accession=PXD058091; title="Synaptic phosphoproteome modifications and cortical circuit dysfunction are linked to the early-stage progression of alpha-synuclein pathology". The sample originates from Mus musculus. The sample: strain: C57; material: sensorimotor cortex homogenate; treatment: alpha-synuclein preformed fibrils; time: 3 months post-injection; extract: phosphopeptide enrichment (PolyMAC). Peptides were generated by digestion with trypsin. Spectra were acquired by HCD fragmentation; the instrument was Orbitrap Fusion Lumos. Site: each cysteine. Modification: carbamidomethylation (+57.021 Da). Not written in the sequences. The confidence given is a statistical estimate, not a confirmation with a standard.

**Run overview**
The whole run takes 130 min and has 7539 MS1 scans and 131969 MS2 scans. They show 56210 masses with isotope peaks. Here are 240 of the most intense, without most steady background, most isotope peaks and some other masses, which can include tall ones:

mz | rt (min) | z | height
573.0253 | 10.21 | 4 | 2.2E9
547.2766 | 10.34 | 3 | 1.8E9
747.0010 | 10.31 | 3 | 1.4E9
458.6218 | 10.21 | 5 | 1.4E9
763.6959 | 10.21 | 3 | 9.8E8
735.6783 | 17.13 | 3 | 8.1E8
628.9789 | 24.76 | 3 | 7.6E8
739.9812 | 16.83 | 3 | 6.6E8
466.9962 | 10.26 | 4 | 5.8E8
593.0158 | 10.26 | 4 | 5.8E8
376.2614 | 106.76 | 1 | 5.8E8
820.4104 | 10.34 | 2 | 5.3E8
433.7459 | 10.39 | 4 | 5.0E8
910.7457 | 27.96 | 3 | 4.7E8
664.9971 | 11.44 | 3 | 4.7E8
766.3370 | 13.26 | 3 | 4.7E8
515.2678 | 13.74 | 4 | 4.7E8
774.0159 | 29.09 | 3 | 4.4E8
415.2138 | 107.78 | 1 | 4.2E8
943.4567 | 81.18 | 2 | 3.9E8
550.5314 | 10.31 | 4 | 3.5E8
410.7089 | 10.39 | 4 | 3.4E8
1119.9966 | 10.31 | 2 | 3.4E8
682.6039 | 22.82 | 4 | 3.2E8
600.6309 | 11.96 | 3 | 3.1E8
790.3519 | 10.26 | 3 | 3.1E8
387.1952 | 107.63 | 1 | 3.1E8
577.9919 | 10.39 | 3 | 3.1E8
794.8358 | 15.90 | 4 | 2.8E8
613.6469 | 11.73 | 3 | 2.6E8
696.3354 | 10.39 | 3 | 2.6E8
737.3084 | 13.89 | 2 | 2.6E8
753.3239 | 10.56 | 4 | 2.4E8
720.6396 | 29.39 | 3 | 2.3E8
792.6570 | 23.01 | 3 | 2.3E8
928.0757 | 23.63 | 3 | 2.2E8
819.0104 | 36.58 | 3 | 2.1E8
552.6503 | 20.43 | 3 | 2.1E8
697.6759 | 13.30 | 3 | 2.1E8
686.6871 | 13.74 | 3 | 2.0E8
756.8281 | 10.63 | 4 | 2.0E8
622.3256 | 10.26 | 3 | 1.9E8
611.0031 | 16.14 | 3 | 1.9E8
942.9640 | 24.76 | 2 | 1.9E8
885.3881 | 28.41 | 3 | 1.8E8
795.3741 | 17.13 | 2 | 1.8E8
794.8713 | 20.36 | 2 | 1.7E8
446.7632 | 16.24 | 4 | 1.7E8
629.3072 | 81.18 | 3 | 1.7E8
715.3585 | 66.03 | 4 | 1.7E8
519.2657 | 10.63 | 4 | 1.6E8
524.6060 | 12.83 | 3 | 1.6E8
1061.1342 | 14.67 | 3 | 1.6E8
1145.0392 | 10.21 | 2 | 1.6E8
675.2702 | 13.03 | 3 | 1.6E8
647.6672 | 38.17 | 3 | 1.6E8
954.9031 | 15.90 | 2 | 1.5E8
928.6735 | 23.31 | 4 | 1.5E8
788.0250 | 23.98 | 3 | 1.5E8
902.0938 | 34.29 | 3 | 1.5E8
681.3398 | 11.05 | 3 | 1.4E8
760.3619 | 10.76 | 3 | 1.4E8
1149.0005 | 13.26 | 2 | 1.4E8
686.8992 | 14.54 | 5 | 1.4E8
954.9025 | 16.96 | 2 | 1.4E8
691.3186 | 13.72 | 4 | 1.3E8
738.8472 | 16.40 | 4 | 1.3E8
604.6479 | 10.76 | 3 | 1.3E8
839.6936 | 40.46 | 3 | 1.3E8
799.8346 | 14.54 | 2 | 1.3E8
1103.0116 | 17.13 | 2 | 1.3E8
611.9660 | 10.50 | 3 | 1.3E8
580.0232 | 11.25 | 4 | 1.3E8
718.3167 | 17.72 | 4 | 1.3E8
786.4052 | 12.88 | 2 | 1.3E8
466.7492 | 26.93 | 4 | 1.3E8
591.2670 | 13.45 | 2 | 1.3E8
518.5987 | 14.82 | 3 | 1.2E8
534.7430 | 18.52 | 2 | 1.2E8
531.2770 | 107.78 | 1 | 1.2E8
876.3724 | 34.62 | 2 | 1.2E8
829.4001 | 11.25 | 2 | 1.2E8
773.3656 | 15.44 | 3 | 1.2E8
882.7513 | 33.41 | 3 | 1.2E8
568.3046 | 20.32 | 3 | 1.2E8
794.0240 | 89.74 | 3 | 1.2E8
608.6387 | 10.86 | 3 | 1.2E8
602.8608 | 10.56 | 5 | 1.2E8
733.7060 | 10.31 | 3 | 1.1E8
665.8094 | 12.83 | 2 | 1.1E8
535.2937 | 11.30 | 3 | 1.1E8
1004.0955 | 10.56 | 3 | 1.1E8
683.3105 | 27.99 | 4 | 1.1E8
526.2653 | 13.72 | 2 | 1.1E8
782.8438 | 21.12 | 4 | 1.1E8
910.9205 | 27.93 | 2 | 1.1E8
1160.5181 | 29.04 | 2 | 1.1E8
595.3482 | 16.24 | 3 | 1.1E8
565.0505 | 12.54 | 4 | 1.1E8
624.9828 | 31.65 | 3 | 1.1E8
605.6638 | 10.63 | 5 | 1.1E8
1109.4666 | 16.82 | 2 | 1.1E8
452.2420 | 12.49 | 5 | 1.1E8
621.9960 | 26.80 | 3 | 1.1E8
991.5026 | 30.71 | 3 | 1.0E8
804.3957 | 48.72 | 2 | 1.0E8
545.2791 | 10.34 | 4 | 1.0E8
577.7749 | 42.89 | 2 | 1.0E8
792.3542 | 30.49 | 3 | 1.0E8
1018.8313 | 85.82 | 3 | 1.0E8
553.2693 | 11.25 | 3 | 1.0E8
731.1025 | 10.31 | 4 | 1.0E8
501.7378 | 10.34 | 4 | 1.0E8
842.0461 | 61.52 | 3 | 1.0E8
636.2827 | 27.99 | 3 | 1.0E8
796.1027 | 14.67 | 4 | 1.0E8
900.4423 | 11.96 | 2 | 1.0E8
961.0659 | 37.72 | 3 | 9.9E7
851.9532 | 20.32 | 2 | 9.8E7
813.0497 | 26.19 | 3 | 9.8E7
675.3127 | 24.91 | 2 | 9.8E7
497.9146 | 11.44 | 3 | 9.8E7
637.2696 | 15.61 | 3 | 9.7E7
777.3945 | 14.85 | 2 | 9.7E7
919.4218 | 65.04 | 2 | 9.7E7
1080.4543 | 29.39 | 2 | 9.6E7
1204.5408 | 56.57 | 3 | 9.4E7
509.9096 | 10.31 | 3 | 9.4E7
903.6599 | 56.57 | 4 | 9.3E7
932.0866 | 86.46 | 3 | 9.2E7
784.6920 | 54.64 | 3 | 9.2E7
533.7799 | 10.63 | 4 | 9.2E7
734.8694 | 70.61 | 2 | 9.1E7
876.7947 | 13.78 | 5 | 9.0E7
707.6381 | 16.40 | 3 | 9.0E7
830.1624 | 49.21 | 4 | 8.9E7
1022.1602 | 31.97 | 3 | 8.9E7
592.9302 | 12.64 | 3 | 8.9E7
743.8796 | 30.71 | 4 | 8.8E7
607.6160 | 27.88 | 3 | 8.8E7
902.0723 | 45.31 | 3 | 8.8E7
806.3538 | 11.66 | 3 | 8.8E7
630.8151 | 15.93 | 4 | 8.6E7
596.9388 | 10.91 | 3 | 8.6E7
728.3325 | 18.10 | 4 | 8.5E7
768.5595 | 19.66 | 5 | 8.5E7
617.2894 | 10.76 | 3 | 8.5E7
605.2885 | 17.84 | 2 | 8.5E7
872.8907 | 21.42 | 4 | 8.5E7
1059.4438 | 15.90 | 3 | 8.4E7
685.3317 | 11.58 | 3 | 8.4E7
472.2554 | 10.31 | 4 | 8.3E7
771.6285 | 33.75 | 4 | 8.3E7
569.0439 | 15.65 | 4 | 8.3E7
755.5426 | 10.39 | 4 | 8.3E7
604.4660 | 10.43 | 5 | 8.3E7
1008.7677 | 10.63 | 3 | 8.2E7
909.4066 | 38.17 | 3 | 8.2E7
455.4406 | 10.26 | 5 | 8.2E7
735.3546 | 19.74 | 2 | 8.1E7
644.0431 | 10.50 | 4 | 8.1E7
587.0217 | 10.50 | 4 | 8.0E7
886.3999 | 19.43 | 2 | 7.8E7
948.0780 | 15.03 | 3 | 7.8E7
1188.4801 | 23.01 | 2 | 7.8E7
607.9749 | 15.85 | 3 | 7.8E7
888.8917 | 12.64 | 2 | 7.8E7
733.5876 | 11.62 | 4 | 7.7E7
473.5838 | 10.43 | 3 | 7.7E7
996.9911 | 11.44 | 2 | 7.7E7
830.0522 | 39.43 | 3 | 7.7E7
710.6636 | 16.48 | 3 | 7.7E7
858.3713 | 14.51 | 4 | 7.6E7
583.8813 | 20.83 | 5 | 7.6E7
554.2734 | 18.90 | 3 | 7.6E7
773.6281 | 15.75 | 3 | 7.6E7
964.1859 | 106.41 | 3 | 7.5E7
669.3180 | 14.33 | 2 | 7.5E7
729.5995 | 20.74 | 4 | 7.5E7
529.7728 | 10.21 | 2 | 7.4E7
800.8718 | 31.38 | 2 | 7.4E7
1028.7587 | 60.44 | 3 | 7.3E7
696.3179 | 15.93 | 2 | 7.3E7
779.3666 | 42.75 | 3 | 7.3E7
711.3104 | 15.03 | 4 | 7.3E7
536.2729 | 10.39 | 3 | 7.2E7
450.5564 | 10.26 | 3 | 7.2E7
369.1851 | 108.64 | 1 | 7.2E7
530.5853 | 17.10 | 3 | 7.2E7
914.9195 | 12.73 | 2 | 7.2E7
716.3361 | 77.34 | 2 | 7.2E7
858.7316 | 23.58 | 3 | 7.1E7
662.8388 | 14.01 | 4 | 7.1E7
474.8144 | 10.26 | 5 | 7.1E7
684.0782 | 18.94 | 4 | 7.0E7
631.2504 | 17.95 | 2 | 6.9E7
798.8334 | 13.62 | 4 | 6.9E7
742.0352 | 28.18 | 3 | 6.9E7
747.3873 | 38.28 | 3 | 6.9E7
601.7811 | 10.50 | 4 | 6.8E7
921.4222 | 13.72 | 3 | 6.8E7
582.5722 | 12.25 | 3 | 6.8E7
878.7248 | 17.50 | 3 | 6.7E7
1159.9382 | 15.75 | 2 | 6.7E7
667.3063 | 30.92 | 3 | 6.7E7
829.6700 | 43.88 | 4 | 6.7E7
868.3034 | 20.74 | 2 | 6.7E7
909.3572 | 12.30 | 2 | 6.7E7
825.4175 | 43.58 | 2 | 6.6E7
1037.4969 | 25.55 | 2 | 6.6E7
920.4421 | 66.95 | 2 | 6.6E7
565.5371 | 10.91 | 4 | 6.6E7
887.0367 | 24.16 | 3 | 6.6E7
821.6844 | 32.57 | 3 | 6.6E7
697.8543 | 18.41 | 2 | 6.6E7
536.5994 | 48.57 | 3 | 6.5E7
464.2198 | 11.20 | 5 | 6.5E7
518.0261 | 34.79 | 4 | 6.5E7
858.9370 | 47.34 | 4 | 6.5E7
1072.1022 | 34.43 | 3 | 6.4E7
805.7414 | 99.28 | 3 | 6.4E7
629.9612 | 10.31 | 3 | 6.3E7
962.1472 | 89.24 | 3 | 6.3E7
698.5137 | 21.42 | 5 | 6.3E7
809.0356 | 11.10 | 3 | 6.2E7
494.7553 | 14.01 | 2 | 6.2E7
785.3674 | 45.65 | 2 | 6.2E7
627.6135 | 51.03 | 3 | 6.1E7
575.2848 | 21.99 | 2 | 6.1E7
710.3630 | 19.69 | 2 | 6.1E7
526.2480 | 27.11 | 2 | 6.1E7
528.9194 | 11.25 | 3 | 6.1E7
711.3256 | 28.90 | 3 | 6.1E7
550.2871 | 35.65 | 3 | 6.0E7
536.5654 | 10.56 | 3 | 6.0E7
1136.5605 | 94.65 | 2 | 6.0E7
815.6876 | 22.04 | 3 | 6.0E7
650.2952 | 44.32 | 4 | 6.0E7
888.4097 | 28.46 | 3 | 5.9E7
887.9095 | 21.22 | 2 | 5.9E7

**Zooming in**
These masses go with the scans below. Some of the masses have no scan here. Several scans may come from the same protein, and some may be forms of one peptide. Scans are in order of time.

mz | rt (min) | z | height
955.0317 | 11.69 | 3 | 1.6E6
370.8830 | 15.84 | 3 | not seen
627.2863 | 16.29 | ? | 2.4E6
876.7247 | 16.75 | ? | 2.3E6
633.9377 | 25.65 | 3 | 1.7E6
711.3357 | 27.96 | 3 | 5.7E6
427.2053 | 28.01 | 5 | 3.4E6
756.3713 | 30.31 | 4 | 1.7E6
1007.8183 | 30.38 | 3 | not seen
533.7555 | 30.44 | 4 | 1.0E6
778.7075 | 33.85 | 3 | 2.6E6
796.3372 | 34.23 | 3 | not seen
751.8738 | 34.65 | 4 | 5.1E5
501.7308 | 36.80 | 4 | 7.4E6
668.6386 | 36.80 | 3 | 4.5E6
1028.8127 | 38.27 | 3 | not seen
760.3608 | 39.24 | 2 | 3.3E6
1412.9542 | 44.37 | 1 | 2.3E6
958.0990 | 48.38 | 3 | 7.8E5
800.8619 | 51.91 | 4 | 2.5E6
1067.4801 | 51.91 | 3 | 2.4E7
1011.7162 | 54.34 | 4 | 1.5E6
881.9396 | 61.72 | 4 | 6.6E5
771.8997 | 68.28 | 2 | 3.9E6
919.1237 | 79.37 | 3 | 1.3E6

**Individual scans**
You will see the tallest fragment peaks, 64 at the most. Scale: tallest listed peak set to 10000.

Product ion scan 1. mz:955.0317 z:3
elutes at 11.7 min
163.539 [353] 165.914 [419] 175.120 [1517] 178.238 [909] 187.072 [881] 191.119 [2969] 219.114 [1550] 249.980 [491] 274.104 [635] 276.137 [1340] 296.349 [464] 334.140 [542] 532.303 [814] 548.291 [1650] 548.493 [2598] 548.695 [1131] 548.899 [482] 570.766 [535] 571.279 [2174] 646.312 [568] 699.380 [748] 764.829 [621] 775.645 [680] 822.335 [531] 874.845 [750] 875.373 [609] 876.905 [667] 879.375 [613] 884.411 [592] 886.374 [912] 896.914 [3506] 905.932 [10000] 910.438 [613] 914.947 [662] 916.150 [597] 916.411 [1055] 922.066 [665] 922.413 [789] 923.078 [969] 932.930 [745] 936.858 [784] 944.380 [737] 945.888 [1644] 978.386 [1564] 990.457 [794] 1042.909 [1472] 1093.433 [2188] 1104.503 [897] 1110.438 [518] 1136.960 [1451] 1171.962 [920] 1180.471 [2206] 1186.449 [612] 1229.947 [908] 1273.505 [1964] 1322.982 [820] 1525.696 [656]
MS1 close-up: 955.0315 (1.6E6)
Ion assignments: a2 = 191.119, y20-H3PO4++ = 1180.471, y18-H3PO4++ = 1093.433, y4 = 571.279, y22-H3PO4++ = 1273.505, y16-H3PO4++ = 978.386, b2 = 219.114, y1 = 175.120, y17-H3PO4++ = 1042.909, y19-H3PO4++ = 1136.960, b3 = 276.137, y14++ = 886.374, y5 = 699.380, int GES = 274.104, int FGE = 334.140, y9++ = 570.766
Peptide: AFGESSTES(ph)DEDEEEGCSHKHCVR isolated at M+1 [0.95]

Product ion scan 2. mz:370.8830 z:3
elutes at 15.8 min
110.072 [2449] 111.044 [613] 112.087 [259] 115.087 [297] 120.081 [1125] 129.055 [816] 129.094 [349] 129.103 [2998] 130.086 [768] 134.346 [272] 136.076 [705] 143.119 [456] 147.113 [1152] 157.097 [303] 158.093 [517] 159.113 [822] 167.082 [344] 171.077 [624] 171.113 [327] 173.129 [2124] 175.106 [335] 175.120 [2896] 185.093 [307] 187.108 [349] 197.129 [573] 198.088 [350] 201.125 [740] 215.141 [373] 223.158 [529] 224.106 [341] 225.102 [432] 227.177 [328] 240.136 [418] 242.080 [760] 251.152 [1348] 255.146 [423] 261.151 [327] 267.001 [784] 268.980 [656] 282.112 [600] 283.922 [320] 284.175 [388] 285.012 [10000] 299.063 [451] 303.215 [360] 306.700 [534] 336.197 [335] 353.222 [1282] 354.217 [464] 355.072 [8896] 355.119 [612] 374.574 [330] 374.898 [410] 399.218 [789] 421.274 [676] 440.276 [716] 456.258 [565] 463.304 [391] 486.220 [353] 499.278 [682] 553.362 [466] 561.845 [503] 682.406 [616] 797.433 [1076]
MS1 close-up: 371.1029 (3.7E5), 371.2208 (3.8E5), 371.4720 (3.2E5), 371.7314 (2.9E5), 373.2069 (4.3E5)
Ion assignments: y1-H2O = 129.103, immonium H = 110.072, a2 = 173.129, y1 = 147.113, y6 = 797.433, y6++ = 399.218, y1-NH3 = 130.086, b2 = 201.125, y3 = 440.276, y8++ = 499.278, y5 = 682.406, y4 = 553.362, y2 = 303.215, immonium R-NH3 = 112.087
Peptide: LSLDELHRK [0.99]

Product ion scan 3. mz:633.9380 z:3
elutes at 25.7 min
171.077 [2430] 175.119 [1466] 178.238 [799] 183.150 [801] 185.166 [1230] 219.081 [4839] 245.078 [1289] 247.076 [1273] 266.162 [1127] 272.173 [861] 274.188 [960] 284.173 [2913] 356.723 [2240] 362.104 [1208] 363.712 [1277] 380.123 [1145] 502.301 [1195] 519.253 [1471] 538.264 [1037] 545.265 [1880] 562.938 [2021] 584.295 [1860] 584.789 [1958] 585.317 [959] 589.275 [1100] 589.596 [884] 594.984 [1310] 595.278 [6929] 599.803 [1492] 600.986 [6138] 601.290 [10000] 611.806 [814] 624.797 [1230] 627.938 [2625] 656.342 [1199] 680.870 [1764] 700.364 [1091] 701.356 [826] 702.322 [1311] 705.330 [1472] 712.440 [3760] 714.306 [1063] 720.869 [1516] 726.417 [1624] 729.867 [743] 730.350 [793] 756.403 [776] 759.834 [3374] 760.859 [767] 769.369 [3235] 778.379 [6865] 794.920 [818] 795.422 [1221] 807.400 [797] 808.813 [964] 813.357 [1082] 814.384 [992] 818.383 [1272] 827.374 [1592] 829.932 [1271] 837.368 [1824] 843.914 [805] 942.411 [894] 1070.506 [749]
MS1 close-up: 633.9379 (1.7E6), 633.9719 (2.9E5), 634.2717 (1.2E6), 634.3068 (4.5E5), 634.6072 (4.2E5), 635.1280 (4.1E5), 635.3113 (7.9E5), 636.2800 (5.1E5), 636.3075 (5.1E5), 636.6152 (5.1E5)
Ion assignments: y13-H3PO4++ = 778.379, a2 = 219.081, b13-H3PO4++ = 759.834, y2 = 284.173, precursor-H2O+++ = 627.938, y13++ = 827.374, y12-H3PO4++ = 720.869, y10-H3PO4++ = 599.803, y11++ = 705.330, b12-H3PO4++ = 702.322, b2 = 247.076, b3 = 362.104, y11-H3PO4++ = 656.342, y2-H2O = 266.162, y7-H3PO4 = 813.357, b6-H2O = 714.306, b13++ = 808.813, y8-H3PO4 = 942.411, y12-H2O++ = 760.859
Peptide: DMDELKKEVS(ph)MDDHK [0.99]

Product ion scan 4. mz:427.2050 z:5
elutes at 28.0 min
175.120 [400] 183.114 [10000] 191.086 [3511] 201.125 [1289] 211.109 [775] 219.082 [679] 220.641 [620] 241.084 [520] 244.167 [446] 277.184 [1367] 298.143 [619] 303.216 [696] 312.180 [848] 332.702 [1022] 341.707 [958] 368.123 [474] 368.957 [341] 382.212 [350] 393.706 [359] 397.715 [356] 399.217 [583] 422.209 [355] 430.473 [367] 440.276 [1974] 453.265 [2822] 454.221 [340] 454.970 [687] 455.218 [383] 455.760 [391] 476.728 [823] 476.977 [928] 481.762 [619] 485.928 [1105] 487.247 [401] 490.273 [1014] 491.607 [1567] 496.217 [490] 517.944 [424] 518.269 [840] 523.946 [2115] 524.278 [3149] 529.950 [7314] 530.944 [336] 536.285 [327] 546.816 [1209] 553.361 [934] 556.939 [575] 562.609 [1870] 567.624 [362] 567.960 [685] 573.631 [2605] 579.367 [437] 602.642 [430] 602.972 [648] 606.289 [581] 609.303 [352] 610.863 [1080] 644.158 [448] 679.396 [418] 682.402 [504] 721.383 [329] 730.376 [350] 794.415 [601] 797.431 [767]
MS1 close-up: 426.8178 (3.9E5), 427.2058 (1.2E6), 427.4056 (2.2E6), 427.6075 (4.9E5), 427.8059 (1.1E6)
Against scan 2, the neutral mass is about 1021.36 Da heavier. Shared peaks include scan 2's y2, y3, y4, y5, y6 and y6++.
Ion assignments: y3 = 440.276, y13+++ = 562.609, y4++ = 277.184, a2 = 201.125, y9-H3PO4++ = 546.816, y11+++ = 485.928, y10-H3PO4++ = 610.863, y5-H2O++ = 332.702, y8-H3PO4++ = 490.273, y5++ = 341.707, y4 = 553.361, b2-H2O = 211.109, y6 = 797.431, y2 = 303.216, y3++ = 220.641, b3-H2O = 298.143, y13-H3PO4++ = 794.415, y6++ = 399.217, y14+++ = 606.289, y5 = 682.402, int DDHK = 496.217, int DDH = 368.123, y11-H3PO4++ = 679.396, y7++ = 455.760
Peptide: EVSMDDHKLS(ph)LDELHRK [0.99]

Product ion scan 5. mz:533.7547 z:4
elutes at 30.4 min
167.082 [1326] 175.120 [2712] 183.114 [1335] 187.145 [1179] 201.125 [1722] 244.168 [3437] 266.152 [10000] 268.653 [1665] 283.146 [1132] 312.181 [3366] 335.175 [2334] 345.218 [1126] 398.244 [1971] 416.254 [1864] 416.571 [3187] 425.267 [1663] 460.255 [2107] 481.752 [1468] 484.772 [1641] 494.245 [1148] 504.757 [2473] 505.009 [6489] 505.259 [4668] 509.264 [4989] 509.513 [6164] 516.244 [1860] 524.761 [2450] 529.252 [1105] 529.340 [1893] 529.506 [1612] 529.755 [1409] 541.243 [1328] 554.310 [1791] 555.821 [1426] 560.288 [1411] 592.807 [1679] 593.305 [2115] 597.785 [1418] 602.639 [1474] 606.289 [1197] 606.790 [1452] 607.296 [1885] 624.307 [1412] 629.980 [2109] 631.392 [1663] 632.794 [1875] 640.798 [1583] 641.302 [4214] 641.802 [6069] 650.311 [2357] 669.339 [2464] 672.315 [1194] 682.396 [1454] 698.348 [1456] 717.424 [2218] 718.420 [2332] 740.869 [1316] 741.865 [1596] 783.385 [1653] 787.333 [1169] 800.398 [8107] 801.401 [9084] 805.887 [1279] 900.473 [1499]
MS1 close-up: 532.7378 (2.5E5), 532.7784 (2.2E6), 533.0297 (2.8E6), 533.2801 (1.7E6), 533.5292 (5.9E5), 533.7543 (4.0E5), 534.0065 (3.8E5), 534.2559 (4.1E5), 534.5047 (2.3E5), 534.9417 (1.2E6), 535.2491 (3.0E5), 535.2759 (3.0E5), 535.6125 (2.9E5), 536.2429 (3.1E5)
Ion assignments: precursor-H3PO4++++ isotope = 509.513, precursor-H3PO4++++ = 509.264, y2 = 312.181, y10+++ = 416.571, y1 = 175.120, y5 = 669.339, y5++ = 335.175, y4 = 554.310, y4-H2O++ = 268.653, y3 = 425.267, precursor-NH3++++ = 529.506, y9++ = 555.821, precursor-NH3++++ isotope = 529.755, b13-H3PO4++ = 740.869, b6-H3PO4 = 672.315, b7-H3PO4 = 787.333, precursor-H2O++++ = 529.252
Peptide: KEVS(ph)MDDHKLSLDELHR [0.95]

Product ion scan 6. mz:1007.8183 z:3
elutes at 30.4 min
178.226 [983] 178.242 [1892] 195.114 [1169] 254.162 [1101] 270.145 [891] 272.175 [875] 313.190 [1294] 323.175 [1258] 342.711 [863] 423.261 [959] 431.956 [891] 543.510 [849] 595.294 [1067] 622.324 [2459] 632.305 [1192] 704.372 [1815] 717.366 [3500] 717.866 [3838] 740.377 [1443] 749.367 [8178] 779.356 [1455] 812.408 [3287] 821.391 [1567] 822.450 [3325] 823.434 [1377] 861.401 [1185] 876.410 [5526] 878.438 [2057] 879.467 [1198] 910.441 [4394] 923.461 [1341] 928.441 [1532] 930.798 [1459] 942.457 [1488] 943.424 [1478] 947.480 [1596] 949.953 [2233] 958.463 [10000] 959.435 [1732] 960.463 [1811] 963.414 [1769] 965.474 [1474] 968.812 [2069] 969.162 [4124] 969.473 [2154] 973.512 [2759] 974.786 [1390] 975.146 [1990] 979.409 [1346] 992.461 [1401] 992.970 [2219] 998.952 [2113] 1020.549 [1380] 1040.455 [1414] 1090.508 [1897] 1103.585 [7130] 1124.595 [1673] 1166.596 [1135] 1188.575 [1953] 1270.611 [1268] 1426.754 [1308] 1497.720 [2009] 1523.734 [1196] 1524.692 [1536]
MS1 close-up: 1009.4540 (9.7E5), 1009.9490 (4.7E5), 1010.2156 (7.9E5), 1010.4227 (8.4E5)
Ion assignments: y14++ = 749.367, b11-H3PO4 = 1103.585, y8 = 876.410, y17++ = 910.441, y14-CH4SO++ isotope = 717.866, y14-CH4SO++ = 717.366, b8 = 822.450, y8-CH4SO = 812.408, int PPDPSK = 622.324, y14 = 1497.720, y11 = 1188.575, b7-NH3 = 704.372, y11-CH4SO = 1124.595, b18++ = 965.474, y7 = 779.356, b10 = 1020.549, int PSK = 313.190, int PPQ = 323.175, b14 = 1523.734, int PPQPPD = 632.305, b2 = 254.162, int TPA = 270.145
Peptide: RPTTPAPTPTT(ph)PPQPPDPSKPPPGPM(ox)QH isolated at M+1 [0.85]

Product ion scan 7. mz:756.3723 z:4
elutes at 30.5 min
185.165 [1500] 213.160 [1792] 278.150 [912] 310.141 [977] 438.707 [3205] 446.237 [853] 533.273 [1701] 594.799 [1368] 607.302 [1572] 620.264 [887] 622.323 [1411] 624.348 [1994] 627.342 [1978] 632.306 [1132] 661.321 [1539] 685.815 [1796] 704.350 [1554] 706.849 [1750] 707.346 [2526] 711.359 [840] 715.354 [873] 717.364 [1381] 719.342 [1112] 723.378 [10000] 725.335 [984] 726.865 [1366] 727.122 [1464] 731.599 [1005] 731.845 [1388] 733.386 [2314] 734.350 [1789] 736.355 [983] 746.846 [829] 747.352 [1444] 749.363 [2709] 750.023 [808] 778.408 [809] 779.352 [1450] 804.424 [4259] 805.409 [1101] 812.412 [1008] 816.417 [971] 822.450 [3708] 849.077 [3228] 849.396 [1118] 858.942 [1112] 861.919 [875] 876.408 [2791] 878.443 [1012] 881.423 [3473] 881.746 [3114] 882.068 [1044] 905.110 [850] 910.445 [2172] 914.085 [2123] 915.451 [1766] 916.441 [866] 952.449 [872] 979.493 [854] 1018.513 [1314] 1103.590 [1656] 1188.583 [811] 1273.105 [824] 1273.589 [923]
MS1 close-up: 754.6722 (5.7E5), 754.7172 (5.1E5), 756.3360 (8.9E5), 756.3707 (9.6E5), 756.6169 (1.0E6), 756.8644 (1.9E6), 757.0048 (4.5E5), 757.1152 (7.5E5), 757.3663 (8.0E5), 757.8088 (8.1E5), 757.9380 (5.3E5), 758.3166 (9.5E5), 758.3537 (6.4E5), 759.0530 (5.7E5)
Ion assignments: b8 = 822.450, y8++ = 438.707, y8 = 876.408, y14++ = 749.363, y17++ = 910.445, b6 = 624.348, b11-H3PO4 = 1103.590, y17+++ = 607.302, y7 = 779.352, int PPDPSK = 622.323, y14-CH4SO++ = 717.364, y11++ = 594.799, int PPQPPD = 632.306, y17-CH4SO++ = 878.443, y8-CH4SO = 812.412, int PPD = 310.141, y16++ = 861.919, y7-CH4SO = 715.354, y11 = 1188.583
Peptide: RPTTPAPTPTT(ph)PPQPPDPSKPPPGPM(ox)QH isolated at M+2 [0.70]; or RPTTPAPTPT(ph)TPPQPPDPSKPPPGPM(ox)QH isolated at M+2 [0.15]

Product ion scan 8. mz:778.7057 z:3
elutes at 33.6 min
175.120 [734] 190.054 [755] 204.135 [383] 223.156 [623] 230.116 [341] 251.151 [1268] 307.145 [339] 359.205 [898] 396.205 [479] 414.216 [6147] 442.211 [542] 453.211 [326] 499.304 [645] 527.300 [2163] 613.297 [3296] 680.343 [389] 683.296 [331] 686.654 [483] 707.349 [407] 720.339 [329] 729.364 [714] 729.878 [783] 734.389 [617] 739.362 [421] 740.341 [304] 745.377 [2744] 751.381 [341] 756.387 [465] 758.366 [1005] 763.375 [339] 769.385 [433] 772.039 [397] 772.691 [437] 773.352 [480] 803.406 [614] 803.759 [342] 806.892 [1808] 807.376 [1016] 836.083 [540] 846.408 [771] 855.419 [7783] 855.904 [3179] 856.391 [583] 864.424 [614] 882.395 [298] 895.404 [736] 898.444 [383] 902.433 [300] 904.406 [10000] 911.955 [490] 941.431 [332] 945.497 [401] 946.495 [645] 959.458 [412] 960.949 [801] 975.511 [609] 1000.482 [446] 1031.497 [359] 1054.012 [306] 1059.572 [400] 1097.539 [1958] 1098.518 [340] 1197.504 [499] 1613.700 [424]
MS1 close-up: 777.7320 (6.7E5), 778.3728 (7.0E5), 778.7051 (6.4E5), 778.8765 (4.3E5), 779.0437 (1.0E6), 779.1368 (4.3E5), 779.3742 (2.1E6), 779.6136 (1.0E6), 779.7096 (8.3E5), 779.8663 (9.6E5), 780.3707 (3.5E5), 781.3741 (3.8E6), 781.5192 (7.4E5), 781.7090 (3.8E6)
Ion assignments: y17++ = 904.406, y17-H3PO4++ = 855.419, b3 = 414.216, y5 = 613.297, b4 = 527.300, y16-H3PO4++ = 806.892, int HL = 251.151, y15-H3PO4++ = 758.366, y18++ = 960.949, y17-H2O++ = 895.404, y1 = 175.120, a4 = 499.304, int HL-CO = 223.156, y18-H3PO4++ = 911.955, y19+++ = 686.654, b3-H2O = 396.205, y15 = 1613.700, y9-H3PO4 = 941.431
Peptide: LYHLPPPSVGPHSTAS(ph)PPEDR [0.45]; or LYHLPPPSVGPHS(ph)TASPPEDR [0.20]; or LYHLPPPS(ph)VGPHSTASPPEDR [0.15]; or LYHLPPPSVGPHST(ph)ASPPEDR [0.10]

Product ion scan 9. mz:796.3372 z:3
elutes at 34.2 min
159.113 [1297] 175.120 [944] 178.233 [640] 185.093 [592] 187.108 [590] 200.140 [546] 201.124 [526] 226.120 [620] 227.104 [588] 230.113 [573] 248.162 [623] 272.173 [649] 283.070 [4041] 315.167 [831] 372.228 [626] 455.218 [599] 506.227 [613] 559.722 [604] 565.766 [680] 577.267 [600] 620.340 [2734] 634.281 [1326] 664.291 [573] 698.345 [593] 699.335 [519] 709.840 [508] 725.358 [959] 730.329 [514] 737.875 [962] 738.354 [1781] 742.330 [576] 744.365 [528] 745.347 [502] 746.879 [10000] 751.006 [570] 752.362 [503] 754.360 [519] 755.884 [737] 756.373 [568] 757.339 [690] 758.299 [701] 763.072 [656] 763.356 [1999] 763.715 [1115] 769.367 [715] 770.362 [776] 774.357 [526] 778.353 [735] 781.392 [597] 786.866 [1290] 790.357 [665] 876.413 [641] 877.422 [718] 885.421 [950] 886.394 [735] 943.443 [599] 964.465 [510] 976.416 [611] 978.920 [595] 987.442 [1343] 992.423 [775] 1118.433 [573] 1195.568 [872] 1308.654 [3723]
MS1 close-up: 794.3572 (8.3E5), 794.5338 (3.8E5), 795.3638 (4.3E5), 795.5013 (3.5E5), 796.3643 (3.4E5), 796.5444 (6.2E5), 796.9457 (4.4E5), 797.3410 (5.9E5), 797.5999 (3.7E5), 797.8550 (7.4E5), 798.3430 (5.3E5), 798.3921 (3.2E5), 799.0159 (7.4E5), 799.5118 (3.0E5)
Ion assignments: y6 = 634.281, a2 = 159.113, y1 = 175.120, b3 = 315.167, y4 = 506.227, y12-H3PO4++ = 559.722, b2 = 187.108, y12-H3PO4 = 1118.433
Peptide: SVQPEVELSGGSGS(ph)GGDEGADESR isolated at M+1 [0.75]

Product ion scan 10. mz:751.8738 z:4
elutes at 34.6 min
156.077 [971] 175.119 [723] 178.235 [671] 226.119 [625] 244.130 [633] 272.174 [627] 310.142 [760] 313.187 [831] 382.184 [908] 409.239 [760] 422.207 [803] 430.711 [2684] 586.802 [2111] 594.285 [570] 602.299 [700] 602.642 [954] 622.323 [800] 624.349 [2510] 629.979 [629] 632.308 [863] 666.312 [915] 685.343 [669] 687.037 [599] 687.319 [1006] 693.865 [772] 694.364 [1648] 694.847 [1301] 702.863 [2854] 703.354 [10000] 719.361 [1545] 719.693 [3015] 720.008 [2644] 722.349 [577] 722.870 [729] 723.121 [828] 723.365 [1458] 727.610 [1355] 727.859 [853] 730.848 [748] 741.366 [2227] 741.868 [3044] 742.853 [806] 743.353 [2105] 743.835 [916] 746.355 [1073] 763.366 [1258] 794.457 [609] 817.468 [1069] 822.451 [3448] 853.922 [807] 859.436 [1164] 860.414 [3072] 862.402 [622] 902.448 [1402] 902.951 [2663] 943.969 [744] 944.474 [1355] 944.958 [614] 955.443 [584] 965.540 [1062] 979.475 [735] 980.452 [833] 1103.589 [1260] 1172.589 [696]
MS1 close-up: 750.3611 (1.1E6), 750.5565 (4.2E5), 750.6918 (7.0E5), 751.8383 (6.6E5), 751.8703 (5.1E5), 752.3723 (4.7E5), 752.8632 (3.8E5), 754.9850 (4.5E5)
Ion assignments: b8 = 822.451, y8 = 860.414, y14++ isotope = 741.868, y8++ = 430.711, y17++ isotope = 902.951, b6 = 624.349, y14++ = 741.366, y11++ = 586.802, y17++ = 902.448, y18-H3PO4++ isotope = 944.474, b11-H3PO4 = 1103.589, y7 = 763.366, b16++ = 859.436, y1 = 156.077, y6 = 666.312, y7++ = 382.184, int PPQPPD = 632.308, int PSK = 313.187, y16++ = 853.922, int PPDPSK = 622.323, int PPD = 310.142, y18-H3PO4++ = 943.969, y11 = 1172.589, a8 = 794.457
Peptide: RPTTPAPTPTT(ph)PPQPPDPSKPPPGPMQH [0.80]; or RPTTPAPTPT(ph)TPPQPPDPSKPPPGPMQH [0.05]

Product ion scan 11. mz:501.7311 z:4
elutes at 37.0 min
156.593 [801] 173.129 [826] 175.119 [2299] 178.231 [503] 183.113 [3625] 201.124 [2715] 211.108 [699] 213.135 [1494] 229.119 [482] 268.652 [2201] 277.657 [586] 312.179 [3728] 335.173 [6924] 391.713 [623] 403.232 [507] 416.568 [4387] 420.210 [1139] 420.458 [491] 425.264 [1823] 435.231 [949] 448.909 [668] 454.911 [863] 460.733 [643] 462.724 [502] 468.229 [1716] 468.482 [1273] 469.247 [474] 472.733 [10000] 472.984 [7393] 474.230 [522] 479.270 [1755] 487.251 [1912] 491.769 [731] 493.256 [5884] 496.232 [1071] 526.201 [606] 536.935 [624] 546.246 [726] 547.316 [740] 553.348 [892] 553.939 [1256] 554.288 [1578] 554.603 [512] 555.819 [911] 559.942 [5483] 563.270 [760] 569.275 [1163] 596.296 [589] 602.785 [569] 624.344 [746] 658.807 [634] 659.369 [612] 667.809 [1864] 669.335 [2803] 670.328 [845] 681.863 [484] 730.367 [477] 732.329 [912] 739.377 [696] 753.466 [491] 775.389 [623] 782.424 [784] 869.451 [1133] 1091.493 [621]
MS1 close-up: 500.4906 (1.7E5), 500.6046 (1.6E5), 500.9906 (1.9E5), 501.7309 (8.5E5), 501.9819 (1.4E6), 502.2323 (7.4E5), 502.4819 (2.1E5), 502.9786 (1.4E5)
Against scan 4, the neutral mass is about 128.09 Da lighter. Shifted by that mass, divided by the ion's charge: that scan's y2 to 175.119 (y1 here), y3 to 312.179 (y2 here), y3++ to 156.593 (y2++ here), y4 to 425.264 (y3 here), y4++ to 213.135 (y3++ here).
Ion assignments: y5++ = 335.173, y12+++ = 493.256, y10+++ = 416.568, y2 = 312.179, y5 = 669.335, a2 = 201.124, y1 = 175.119, y4-H2O++ = 268.652, y3 = 425.264, y3++ = 213.135, y7 = 869.451, y7++ = 435.231, y9++ = 555.819, y11+++ = 454.911, y2++ = 156.593, y6 = 782.424, y10++ = 624.344, y8++ = 491.769, b2-H2O = 211.108, y12++ = 739.377, y13+++ = 536.935, y6++ = 391.713, y4++ = 277.657, y11++ = 681.863, b2 = 229.119, y12-H2O++ = 730.367
Peptide: EVS(ph)MDDHKLSLDELHR [0.99]

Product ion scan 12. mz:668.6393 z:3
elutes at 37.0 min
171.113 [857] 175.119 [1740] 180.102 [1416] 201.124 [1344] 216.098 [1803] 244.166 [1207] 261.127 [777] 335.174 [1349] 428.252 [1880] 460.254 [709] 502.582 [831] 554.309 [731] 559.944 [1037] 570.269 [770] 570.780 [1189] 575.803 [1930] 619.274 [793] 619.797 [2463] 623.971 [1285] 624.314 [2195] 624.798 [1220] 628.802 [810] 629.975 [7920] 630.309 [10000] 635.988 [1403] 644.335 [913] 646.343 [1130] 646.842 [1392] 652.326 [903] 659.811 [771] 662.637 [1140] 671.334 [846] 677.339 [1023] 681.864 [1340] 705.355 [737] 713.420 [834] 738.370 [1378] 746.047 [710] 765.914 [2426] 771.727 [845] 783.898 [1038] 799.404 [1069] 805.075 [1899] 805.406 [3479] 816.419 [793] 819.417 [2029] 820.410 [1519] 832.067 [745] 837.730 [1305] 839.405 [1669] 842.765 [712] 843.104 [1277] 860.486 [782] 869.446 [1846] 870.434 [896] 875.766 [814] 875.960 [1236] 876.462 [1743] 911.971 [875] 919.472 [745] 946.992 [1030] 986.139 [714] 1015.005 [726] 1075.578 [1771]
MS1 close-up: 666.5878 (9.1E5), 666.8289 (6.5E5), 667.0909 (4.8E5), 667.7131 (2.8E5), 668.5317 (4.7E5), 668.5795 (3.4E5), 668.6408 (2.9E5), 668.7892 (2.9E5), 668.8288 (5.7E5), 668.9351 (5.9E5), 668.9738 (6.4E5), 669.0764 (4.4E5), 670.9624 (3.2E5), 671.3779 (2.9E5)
Same neutral mass as scan 11, in a different charge state and at about the same time. The peaks in common include scan 11's y1, y5++, y7 and y11++.
Ion assignments: y7 = 869.446, y1 = 175.119, y14-H3PO4++ = 839.405, precursor-H3PO4+++ = 635.988, y5++ = 335.174, a2 = 201.124, y11++ = 681.864, precursor-H2O+++ = 662.637, y4 = 554.309
Peptide: EVS(ph)MDDHKLSLDELHR [0.90]

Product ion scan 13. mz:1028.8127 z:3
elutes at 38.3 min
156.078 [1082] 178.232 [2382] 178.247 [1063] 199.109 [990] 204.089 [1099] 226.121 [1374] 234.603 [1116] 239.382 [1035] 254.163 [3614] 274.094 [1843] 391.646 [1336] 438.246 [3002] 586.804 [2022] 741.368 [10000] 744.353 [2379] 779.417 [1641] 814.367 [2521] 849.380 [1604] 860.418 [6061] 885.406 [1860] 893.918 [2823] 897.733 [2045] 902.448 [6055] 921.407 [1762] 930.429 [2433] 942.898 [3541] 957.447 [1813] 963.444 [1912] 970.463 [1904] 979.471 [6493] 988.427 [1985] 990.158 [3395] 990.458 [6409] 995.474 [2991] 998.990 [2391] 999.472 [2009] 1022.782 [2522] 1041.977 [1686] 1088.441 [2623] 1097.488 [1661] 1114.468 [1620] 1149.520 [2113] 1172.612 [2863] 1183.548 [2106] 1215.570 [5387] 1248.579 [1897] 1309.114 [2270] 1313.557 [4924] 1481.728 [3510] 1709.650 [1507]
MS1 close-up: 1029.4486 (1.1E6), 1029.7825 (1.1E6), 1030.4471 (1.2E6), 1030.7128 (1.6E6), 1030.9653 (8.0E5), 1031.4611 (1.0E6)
Ion assignments: y14++ = 741.368, y8 = 860.418, y17++ = 902.448, b2 = 254.163, y14 = 1481.728, b4-H3PO4 = 438.246, b11-H3PO4 = 1183.548, y11++ = 586.804, b9 = 999.472, y1 = 156.078
Peptide: RPTT(ph)PAPTPTT(ph)PPQPPDPSKPPPGPMQH [0.25]; or RPTT(ph)PAPT(ph)PTTPPQPPDPSKPPPGPMQH [0.20]; or RPTTPAPT(ph)PTT(ph)PPQPPDPSKPPPGPMQH [0.15]; or RPTT(ph)PAPTPT(ph)TPPQPPDPSKPPPGPMQH [0.05]

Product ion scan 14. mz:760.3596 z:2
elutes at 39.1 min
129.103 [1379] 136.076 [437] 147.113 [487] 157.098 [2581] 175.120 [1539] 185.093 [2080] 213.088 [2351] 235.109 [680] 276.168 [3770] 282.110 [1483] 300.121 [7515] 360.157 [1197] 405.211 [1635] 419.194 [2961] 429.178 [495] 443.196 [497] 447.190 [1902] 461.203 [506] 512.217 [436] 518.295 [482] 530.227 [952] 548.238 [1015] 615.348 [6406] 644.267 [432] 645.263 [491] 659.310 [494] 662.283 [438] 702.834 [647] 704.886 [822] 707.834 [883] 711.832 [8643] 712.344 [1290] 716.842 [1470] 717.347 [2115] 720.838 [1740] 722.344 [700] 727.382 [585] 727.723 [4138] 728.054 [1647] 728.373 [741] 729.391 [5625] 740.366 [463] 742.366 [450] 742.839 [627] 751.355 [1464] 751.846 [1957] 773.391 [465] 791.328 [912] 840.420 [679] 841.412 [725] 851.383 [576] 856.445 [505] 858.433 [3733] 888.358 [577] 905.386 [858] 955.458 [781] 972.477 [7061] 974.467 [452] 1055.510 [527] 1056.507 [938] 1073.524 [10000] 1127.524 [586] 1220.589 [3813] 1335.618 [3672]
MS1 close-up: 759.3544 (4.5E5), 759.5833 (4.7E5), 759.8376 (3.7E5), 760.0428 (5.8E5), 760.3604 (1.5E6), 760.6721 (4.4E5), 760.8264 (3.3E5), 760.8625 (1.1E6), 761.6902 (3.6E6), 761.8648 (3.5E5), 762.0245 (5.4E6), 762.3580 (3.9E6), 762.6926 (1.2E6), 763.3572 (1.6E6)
Ion assignments: y9 = 1073.524, b3 = 300.121, y8 = 972.477, y5 = 615.348, y6 = 729.391, y10 = 1220.589, y2 = 276.168, y7 = 858.433, y11 = 1335.618, a4 = 419.194, a2 = 157.098, int PD = 213.088, y12++ isotope = 717.347, b2 = 185.093, precursor-NH3++ = 751.846, b4 = 447.190, y3 = 405.211, y1 = 175.120, b3-H2O = 282.110, y12++ = 716.842, precursor-H2O++ = 751.355, int PDF = 360.157, b5 = 548.238, b5-H2O = 530.227, y9-NH3 = 1056.507, b7 = 791.328, y12-H2O++ = 707.834, y8-NH3 = 955.458, y7-NH3 = 841.412, y7-H2O = 840.420, y9-H2O = 1055.510, int PDFT = 461.203, b4-H2O = 429.178, y11-H2O++ = 659.310, y4 = 518.295, b6 = 662.283, b6-H2O = 644.267
Peptide: SPDFTNENPLETR [0.99]

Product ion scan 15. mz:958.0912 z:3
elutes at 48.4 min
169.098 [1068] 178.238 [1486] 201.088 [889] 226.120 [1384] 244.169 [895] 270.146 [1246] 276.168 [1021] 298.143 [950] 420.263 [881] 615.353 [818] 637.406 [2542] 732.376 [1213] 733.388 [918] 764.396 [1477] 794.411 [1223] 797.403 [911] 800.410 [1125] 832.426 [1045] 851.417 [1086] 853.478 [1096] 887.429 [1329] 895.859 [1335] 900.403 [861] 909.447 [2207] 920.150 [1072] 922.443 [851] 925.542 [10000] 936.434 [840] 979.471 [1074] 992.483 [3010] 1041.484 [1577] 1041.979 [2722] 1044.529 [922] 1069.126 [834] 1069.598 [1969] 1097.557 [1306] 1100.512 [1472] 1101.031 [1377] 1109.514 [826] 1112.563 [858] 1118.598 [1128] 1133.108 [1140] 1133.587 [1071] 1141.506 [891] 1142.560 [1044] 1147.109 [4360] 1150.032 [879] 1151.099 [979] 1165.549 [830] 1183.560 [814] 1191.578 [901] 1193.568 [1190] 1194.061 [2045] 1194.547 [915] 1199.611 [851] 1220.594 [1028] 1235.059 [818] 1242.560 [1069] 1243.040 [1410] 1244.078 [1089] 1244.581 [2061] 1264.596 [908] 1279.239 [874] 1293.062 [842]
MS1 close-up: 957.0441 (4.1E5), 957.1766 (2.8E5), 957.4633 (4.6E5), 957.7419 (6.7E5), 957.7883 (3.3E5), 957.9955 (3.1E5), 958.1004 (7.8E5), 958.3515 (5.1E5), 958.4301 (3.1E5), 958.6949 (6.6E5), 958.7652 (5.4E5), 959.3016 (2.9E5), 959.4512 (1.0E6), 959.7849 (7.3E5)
Compared with scan 14, the neutral mass is about 1352.55 Da heavier. Shared peaks include that scan's y2, y5 and y10.
Ion assignments: y17-H3PO4++ = 992.483, y17++ isotope = 1041.979, y22-H3PO4++ isotope = 1244.581, y21-H3PO4++ isotope = 1194.061, y17++ = 1041.484, y19-H3PO4++ = 1100.512, b3-H2O = 270.146, y21-H3PO4++ = 1193.568, y22-H3PO4++ = 1244.078, y21++ = 1242.560, y10 = 1220.594, y2 = 276.168, y22++ = 1293.062, y5 = 615.353
Peptide: SSLTGESEPQTRS(ph)PDFTNENPLETR [0.80]; or SSLTGESEPQT(ph)RSPDFTNENPLETR [0.10]

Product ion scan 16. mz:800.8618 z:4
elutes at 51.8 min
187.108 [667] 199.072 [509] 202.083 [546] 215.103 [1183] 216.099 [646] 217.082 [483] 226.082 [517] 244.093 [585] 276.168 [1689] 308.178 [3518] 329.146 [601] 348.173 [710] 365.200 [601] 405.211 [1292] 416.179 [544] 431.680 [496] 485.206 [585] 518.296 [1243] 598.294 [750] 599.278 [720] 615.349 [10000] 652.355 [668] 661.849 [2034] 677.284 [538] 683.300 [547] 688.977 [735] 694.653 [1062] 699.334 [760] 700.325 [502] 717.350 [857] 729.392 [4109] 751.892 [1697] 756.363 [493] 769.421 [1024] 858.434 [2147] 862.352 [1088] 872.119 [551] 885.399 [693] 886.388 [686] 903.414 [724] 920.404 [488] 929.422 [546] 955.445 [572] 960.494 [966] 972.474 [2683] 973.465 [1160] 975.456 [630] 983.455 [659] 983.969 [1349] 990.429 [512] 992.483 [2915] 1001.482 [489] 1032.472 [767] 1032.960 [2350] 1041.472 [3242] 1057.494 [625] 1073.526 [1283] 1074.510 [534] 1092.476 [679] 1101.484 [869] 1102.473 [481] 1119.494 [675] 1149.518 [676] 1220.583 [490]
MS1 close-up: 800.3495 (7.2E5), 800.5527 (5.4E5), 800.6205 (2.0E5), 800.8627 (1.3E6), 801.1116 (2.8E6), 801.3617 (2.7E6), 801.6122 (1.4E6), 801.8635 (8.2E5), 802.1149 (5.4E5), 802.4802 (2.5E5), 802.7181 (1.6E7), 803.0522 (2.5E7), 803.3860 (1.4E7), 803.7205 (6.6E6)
Relative to scan 14, this peptide measures about 1680.71 Da heavier. The peaks in common include that scan's y3, y4, y5, y6, y7, y8, y9 and y10.
Ion assignments: y5 = 615.349, y6 = 729.392, y5++ = 308.178, y17++ = 1041.472, y17-H3PO4++ = 992.483, y8 = 972.474, y17-NH3++ = 1032.960, y7 = 858.434, y2 = 276.168, y3 = 405.211, y9 = 1073.526, y4 = 518.296, b2 = 215.103, y17+++ = 694.653, b11-H2O = 1101.484, b7 = 717.350, y17-H2O++ = 1032.472, b7-H2O = 699.334, b9 = 903.414, b9-H2O = 885.399, b9-NH3 = 886.388, y19++ = 1149.518, b11 = 1119.494, a2 = 187.108, int TN = 216.099, b3 = 329.146, y6++ = 365.200, b5-H2O = 485.206, int NE = 244.093, y8-NH3 = 955.445, int NS = 202.083, b4 = 416.179, int NE-H2O = 226.082, int ES-H2O = 199.072, b7-NH3 = 700.325, b8-H2O = 756.363, y10 = 1220.583, y15-NH3++ = 920.404, int ES = 217.082
Peptide: VDNSSLTGESEPQTRS(ph)PDFTNENPLETR [0.90]; or VDNSSLTGESEPQT(ph)RSPDFTNENPLETR [0.10]

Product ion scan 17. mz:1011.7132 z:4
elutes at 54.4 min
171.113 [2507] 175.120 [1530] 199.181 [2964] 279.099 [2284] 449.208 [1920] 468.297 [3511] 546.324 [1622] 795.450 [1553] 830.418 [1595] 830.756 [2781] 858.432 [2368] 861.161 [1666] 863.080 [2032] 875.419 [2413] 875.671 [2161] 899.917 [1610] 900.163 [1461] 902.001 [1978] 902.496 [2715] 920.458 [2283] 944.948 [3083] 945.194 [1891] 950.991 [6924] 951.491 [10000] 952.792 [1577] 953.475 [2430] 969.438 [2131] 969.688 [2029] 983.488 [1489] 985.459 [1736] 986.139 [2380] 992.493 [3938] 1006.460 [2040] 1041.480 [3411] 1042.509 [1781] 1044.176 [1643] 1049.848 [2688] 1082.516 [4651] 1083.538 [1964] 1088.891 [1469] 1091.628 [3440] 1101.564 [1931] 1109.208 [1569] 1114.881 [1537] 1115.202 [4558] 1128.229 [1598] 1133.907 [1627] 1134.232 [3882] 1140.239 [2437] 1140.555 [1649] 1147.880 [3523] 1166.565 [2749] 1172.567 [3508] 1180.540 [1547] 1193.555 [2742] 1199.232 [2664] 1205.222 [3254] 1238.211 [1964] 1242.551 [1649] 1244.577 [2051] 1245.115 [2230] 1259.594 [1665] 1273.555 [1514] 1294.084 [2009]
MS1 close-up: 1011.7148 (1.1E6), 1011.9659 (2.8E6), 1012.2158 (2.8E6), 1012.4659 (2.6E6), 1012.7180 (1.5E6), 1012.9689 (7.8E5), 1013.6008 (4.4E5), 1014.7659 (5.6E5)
Ion assignments: y17-H3PO4++ = 992.493, b11 = 1172.567, y17++ = 1041.480, a2 = 199.181, y21-H3PO4++ = 1193.555, y7 = 858.432, b12 = 1259.594, y21++ = 1242.551, y1 = 175.120
Peptide: IISANGCKVDNSSLTGESEPQTRS(ph)PDFTNENPLETR [0.20]; or IISANGCKVDNSSLTGESEPQTRSPDFT(ph)NENPLETR [0.10]

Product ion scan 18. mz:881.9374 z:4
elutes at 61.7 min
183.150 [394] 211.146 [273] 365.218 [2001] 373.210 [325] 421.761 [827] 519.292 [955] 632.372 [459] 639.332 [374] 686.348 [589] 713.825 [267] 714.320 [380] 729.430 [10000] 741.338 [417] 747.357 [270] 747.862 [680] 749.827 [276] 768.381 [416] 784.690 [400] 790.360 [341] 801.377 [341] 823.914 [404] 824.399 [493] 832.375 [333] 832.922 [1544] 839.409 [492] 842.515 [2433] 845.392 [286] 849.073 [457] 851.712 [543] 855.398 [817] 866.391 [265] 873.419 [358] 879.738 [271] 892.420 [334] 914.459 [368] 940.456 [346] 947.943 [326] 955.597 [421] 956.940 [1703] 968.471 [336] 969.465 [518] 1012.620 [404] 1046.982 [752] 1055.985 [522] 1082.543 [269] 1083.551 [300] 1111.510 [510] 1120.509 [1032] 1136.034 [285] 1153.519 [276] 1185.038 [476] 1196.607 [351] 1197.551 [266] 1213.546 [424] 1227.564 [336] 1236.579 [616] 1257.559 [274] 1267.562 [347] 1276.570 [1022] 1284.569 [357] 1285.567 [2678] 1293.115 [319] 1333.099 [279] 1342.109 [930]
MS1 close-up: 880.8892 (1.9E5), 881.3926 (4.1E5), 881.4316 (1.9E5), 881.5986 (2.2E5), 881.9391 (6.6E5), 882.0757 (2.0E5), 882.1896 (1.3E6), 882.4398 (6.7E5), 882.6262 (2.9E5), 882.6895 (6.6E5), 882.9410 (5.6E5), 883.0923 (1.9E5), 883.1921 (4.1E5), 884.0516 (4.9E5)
Ion assignments: y7 = 729.430, b24++ = 1285.567, y8 = 842.515, y7++ = 365.218, b17++ = 956.940, b20++ = 1120.509, b24-H2O++ = 1276.570, y5 = 519.292, b25++ = 1342.109, y8++ = 421.761, b19-H2O++ = 1046.982, b13++ = 747.862, b24-H3PO4++ = 1236.579, b19++ = 1055.985, b20-H2O++ = 1111.510, b21++ = 1185.038, y6 = 632.372, b22++ = 1213.546, y9 = 955.597, y10 = 1012.620, int PL-CO = 183.150, b11 = 1284.569, b21+++ = 790.360, b16++ = 892.420, b17-H2O++ = 947.943, b25-H3PO4++ = 1293.115, b21-H3PO4++ = 1136.034, b25-H2O++ = 1333.099, int PL = 211.146
Peptide: FVSDS(ph)PKDAKEPLSTTEPTEEGSGILPLGSVTR [0.65]; or FVS(ph)DSPKDAKEPLSTTEPTEEGSGILPLGSVTR [0.15]

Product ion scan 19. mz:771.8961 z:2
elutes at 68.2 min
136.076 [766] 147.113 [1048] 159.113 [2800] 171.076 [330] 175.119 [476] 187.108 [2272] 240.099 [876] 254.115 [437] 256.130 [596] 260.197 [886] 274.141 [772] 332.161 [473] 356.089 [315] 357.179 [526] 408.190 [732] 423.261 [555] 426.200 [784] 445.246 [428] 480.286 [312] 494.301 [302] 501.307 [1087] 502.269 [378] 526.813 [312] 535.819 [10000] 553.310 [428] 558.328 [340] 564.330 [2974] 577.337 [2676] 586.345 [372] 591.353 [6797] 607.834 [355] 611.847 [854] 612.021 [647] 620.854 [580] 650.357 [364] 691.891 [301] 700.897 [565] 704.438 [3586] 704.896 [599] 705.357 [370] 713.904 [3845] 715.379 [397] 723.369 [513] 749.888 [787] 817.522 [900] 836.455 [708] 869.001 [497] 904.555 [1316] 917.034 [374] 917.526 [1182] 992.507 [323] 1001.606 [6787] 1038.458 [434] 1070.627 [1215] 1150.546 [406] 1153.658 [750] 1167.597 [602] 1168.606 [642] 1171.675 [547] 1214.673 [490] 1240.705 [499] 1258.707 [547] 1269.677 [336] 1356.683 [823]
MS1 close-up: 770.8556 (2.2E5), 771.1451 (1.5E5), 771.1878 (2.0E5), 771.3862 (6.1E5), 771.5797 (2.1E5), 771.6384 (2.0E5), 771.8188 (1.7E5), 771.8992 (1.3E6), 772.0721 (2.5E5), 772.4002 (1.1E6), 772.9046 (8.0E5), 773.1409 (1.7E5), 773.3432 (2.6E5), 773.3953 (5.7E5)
Ion assignments: y10-H3PO4++ = 535.819, y5 = 591.353, y9 = 1001.606, y6 = 704.438, a2 = 159.113, b2 = 187.108, y8 = 904.555, y10-H3PO4 = 1070.627, y9++ = 501.307, y1 = 147.113, y7 = 817.522, y2 = 260.197, y12 = 1356.683, b3 = 274.141, immonium Y = 136.076, y10 = 1168.606, b3-H2O = 256.130, y3 = 423.261, y11-H3PO4 = 1171.675, y12-H3PO4 = 1258.707, b4-H2O = 357.179, int PAY = 332.161, int LPAY = 445.246, y11-H3PO4++ = 586.345, int STS(ph) = 356.089, y4 = 494.301
Peptide: SVSTS(ph)PSILPAYLK [0.99]

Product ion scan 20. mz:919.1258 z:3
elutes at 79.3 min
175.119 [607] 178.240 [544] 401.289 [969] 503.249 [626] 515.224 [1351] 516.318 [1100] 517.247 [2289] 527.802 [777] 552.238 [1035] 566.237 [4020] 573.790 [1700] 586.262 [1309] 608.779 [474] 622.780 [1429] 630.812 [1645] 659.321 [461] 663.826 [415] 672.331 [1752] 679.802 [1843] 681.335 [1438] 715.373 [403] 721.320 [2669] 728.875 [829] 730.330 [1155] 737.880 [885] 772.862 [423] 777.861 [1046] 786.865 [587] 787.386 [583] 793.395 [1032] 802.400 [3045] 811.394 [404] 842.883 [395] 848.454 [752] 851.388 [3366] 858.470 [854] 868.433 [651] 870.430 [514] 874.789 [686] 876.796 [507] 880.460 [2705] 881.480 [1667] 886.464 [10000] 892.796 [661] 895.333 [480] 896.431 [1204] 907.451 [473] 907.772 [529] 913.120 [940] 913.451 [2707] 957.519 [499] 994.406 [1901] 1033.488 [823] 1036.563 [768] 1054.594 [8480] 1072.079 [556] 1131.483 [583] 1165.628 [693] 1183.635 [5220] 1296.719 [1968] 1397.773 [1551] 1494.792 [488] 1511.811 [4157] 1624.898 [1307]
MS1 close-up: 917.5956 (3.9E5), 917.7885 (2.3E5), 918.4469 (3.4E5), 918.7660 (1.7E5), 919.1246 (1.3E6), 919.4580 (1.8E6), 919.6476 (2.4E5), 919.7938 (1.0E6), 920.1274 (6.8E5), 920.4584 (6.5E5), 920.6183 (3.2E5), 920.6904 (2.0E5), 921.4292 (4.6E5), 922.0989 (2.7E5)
Ion assignments: precursor-H3PO4+++ = 886.464, y9 = 1054.594, y10 = 1183.635, y13 = 1511.811, b10++ = 566.237, b15++ = 851.388, b15-H3PO4++ = 802.400, precursor-NH3+++ = 913.451, b13-H2O++ = 721.320, b10-H3PO4++ = 517.247, y11 = 1296.719, b9 = 994.406, b12++ = 679.802, b11-H3PO4++ = 573.790, y15++ = 881.480, b12-H3PO4++ = 630.812, y12 = 1397.773, b13-H3PO4++ = 681.335, b11++ = 622.780, b5-H3PO4 = 515.224, b6-H3PO4 = 586.262, y14 = 1624.898, b9-H3PO4 = 896.431, b13++ = 730.330, y4 = 516.318, b14-H2O++ = 777.861, y3 = 401.289, precursor-H2O+++ = 913.120, b14-H3PO4++ = 737.880, y7 = 858.470, b10-H3PO4 = 1033.488, y9++ = 527.802, y18++ = 1036.563, y10-H2O = 1165.628, y1 = 175.119, b14++ = 786.865, y19++ = 1072.079, y13-NH3 = 1494.792, b8 = 895.333, b15-NH3++ = 842.883
Peptide: DRSSS(ph)APNVHINTIEPVNIDDLIR [0.45]; or DRS(ph)SSAPNVHINTIEPVNIDDLIR [0.25]; or DRSS(ph)SAPNVHINTIEPVNIDDLIR [0.25]

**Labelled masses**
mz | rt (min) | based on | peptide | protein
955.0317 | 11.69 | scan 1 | AFGESSTES(ph)DEDEEEGCSHKHCVR isolated at M+1 | Ppp1r11
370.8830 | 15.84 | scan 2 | LSLDELHRK | Atp1a1
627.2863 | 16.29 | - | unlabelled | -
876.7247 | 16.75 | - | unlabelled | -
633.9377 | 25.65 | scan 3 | DMDELKKEVS(ph)MDDHK | Atp1a1
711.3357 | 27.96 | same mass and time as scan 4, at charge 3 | EVSMDDHKLS(ph)LDELHRK | Atp1a1
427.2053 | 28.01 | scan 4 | EVSMDDHKLS(ph)LDELHRK | Atp1a1
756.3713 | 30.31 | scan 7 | RPTTPAPTPTT(ph)PPQPPDPSKPPPGPM(ox)QH isolated at M+2 (site uncertain) | Ppp1r11
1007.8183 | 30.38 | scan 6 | RPTTPAPTPTT(ph)PPQPPDPSKPPPGPM(ox)QH isolated at M+1 | Ppp1r11
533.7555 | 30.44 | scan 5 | KEVS(ph)MDDHKLSLDELHR | Atp1a1
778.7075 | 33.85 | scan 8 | LYHLPPPSVGPHSTAS(ph)PPEDR (site uncertain) | Nav1
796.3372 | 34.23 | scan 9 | SVQPEVELSGGSGS(ph)GGDEGADESR isolated at M+1 (uncertain) | Nav1, if the peptide is right
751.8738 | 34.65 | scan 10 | RPTTPAPTPTT(ph)PPQPPDPSKPPPGPMQH (site uncertain) | Ppp1r11
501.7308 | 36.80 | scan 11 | EVS(ph)MDDHKLSLDELHR | Atp1a1
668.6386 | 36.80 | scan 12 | EVS(ph)MDDHKLSLDELHR | Atp1a1
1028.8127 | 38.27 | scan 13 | RPTT(ph)PAPTPTT(ph)PPQPPDPSKPPPGPMQH (only a guess) | Ppp1r11, if the peptide is right
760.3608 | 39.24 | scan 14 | SPDFTNENPLETR | Atp1a1
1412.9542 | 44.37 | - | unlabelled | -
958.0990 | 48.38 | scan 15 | SSLTGESEPQTRS(ph)PDFTNENPLETR (site uncertain) | Atp1a1
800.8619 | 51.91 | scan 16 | VDNSSLTGESEPQTRS(ph)PDFTNENPLETR (site uncertain) | Atp1a1
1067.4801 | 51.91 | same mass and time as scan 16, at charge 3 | VDNSSLTGESEPQTRS(ph)PDFTNENPLETR (site uncertain) | Atp1a1
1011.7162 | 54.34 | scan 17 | IISANGCKVDNSSLTGESEPQTRS(ph)PDFTNENPLETR (only a guess) | Atp1a1, if the peptide is right
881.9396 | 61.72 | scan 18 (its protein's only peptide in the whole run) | FVSDS(ph)PKDAKEPLSTTEPTEEGSGILPLGSVTR (site uncertain) | Mprip (rests on one peptide)
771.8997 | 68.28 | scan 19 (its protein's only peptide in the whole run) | SVSTS(ph)PSILPAYLK | Gprin3 (rests on one peptide)
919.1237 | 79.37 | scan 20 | DRSSS(ph)APNVHINTIEPVNIDDLIR (site uncertain) | Braf

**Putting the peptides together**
- Scans 1, 6, 7 and 10: 2 peptides of E3 ubiquitin-protein ligase PPP1R11 (Ppp1r11, A5A4Y9). These scans cover residues 74-97 and 104-131 of its 131 residues. Scan 13 may belong here too.
- Scans 2, 3, 4, 5, 11, 12, 14, 15 and 16: 8 peptides of Sodium/potassium-transporting ATPase subunit alpha-1 (Atp1a1, Q8VDN2). These scans cover residues 31-54 and 213-240 of its 1023 residues. Scan 17 may belong here too.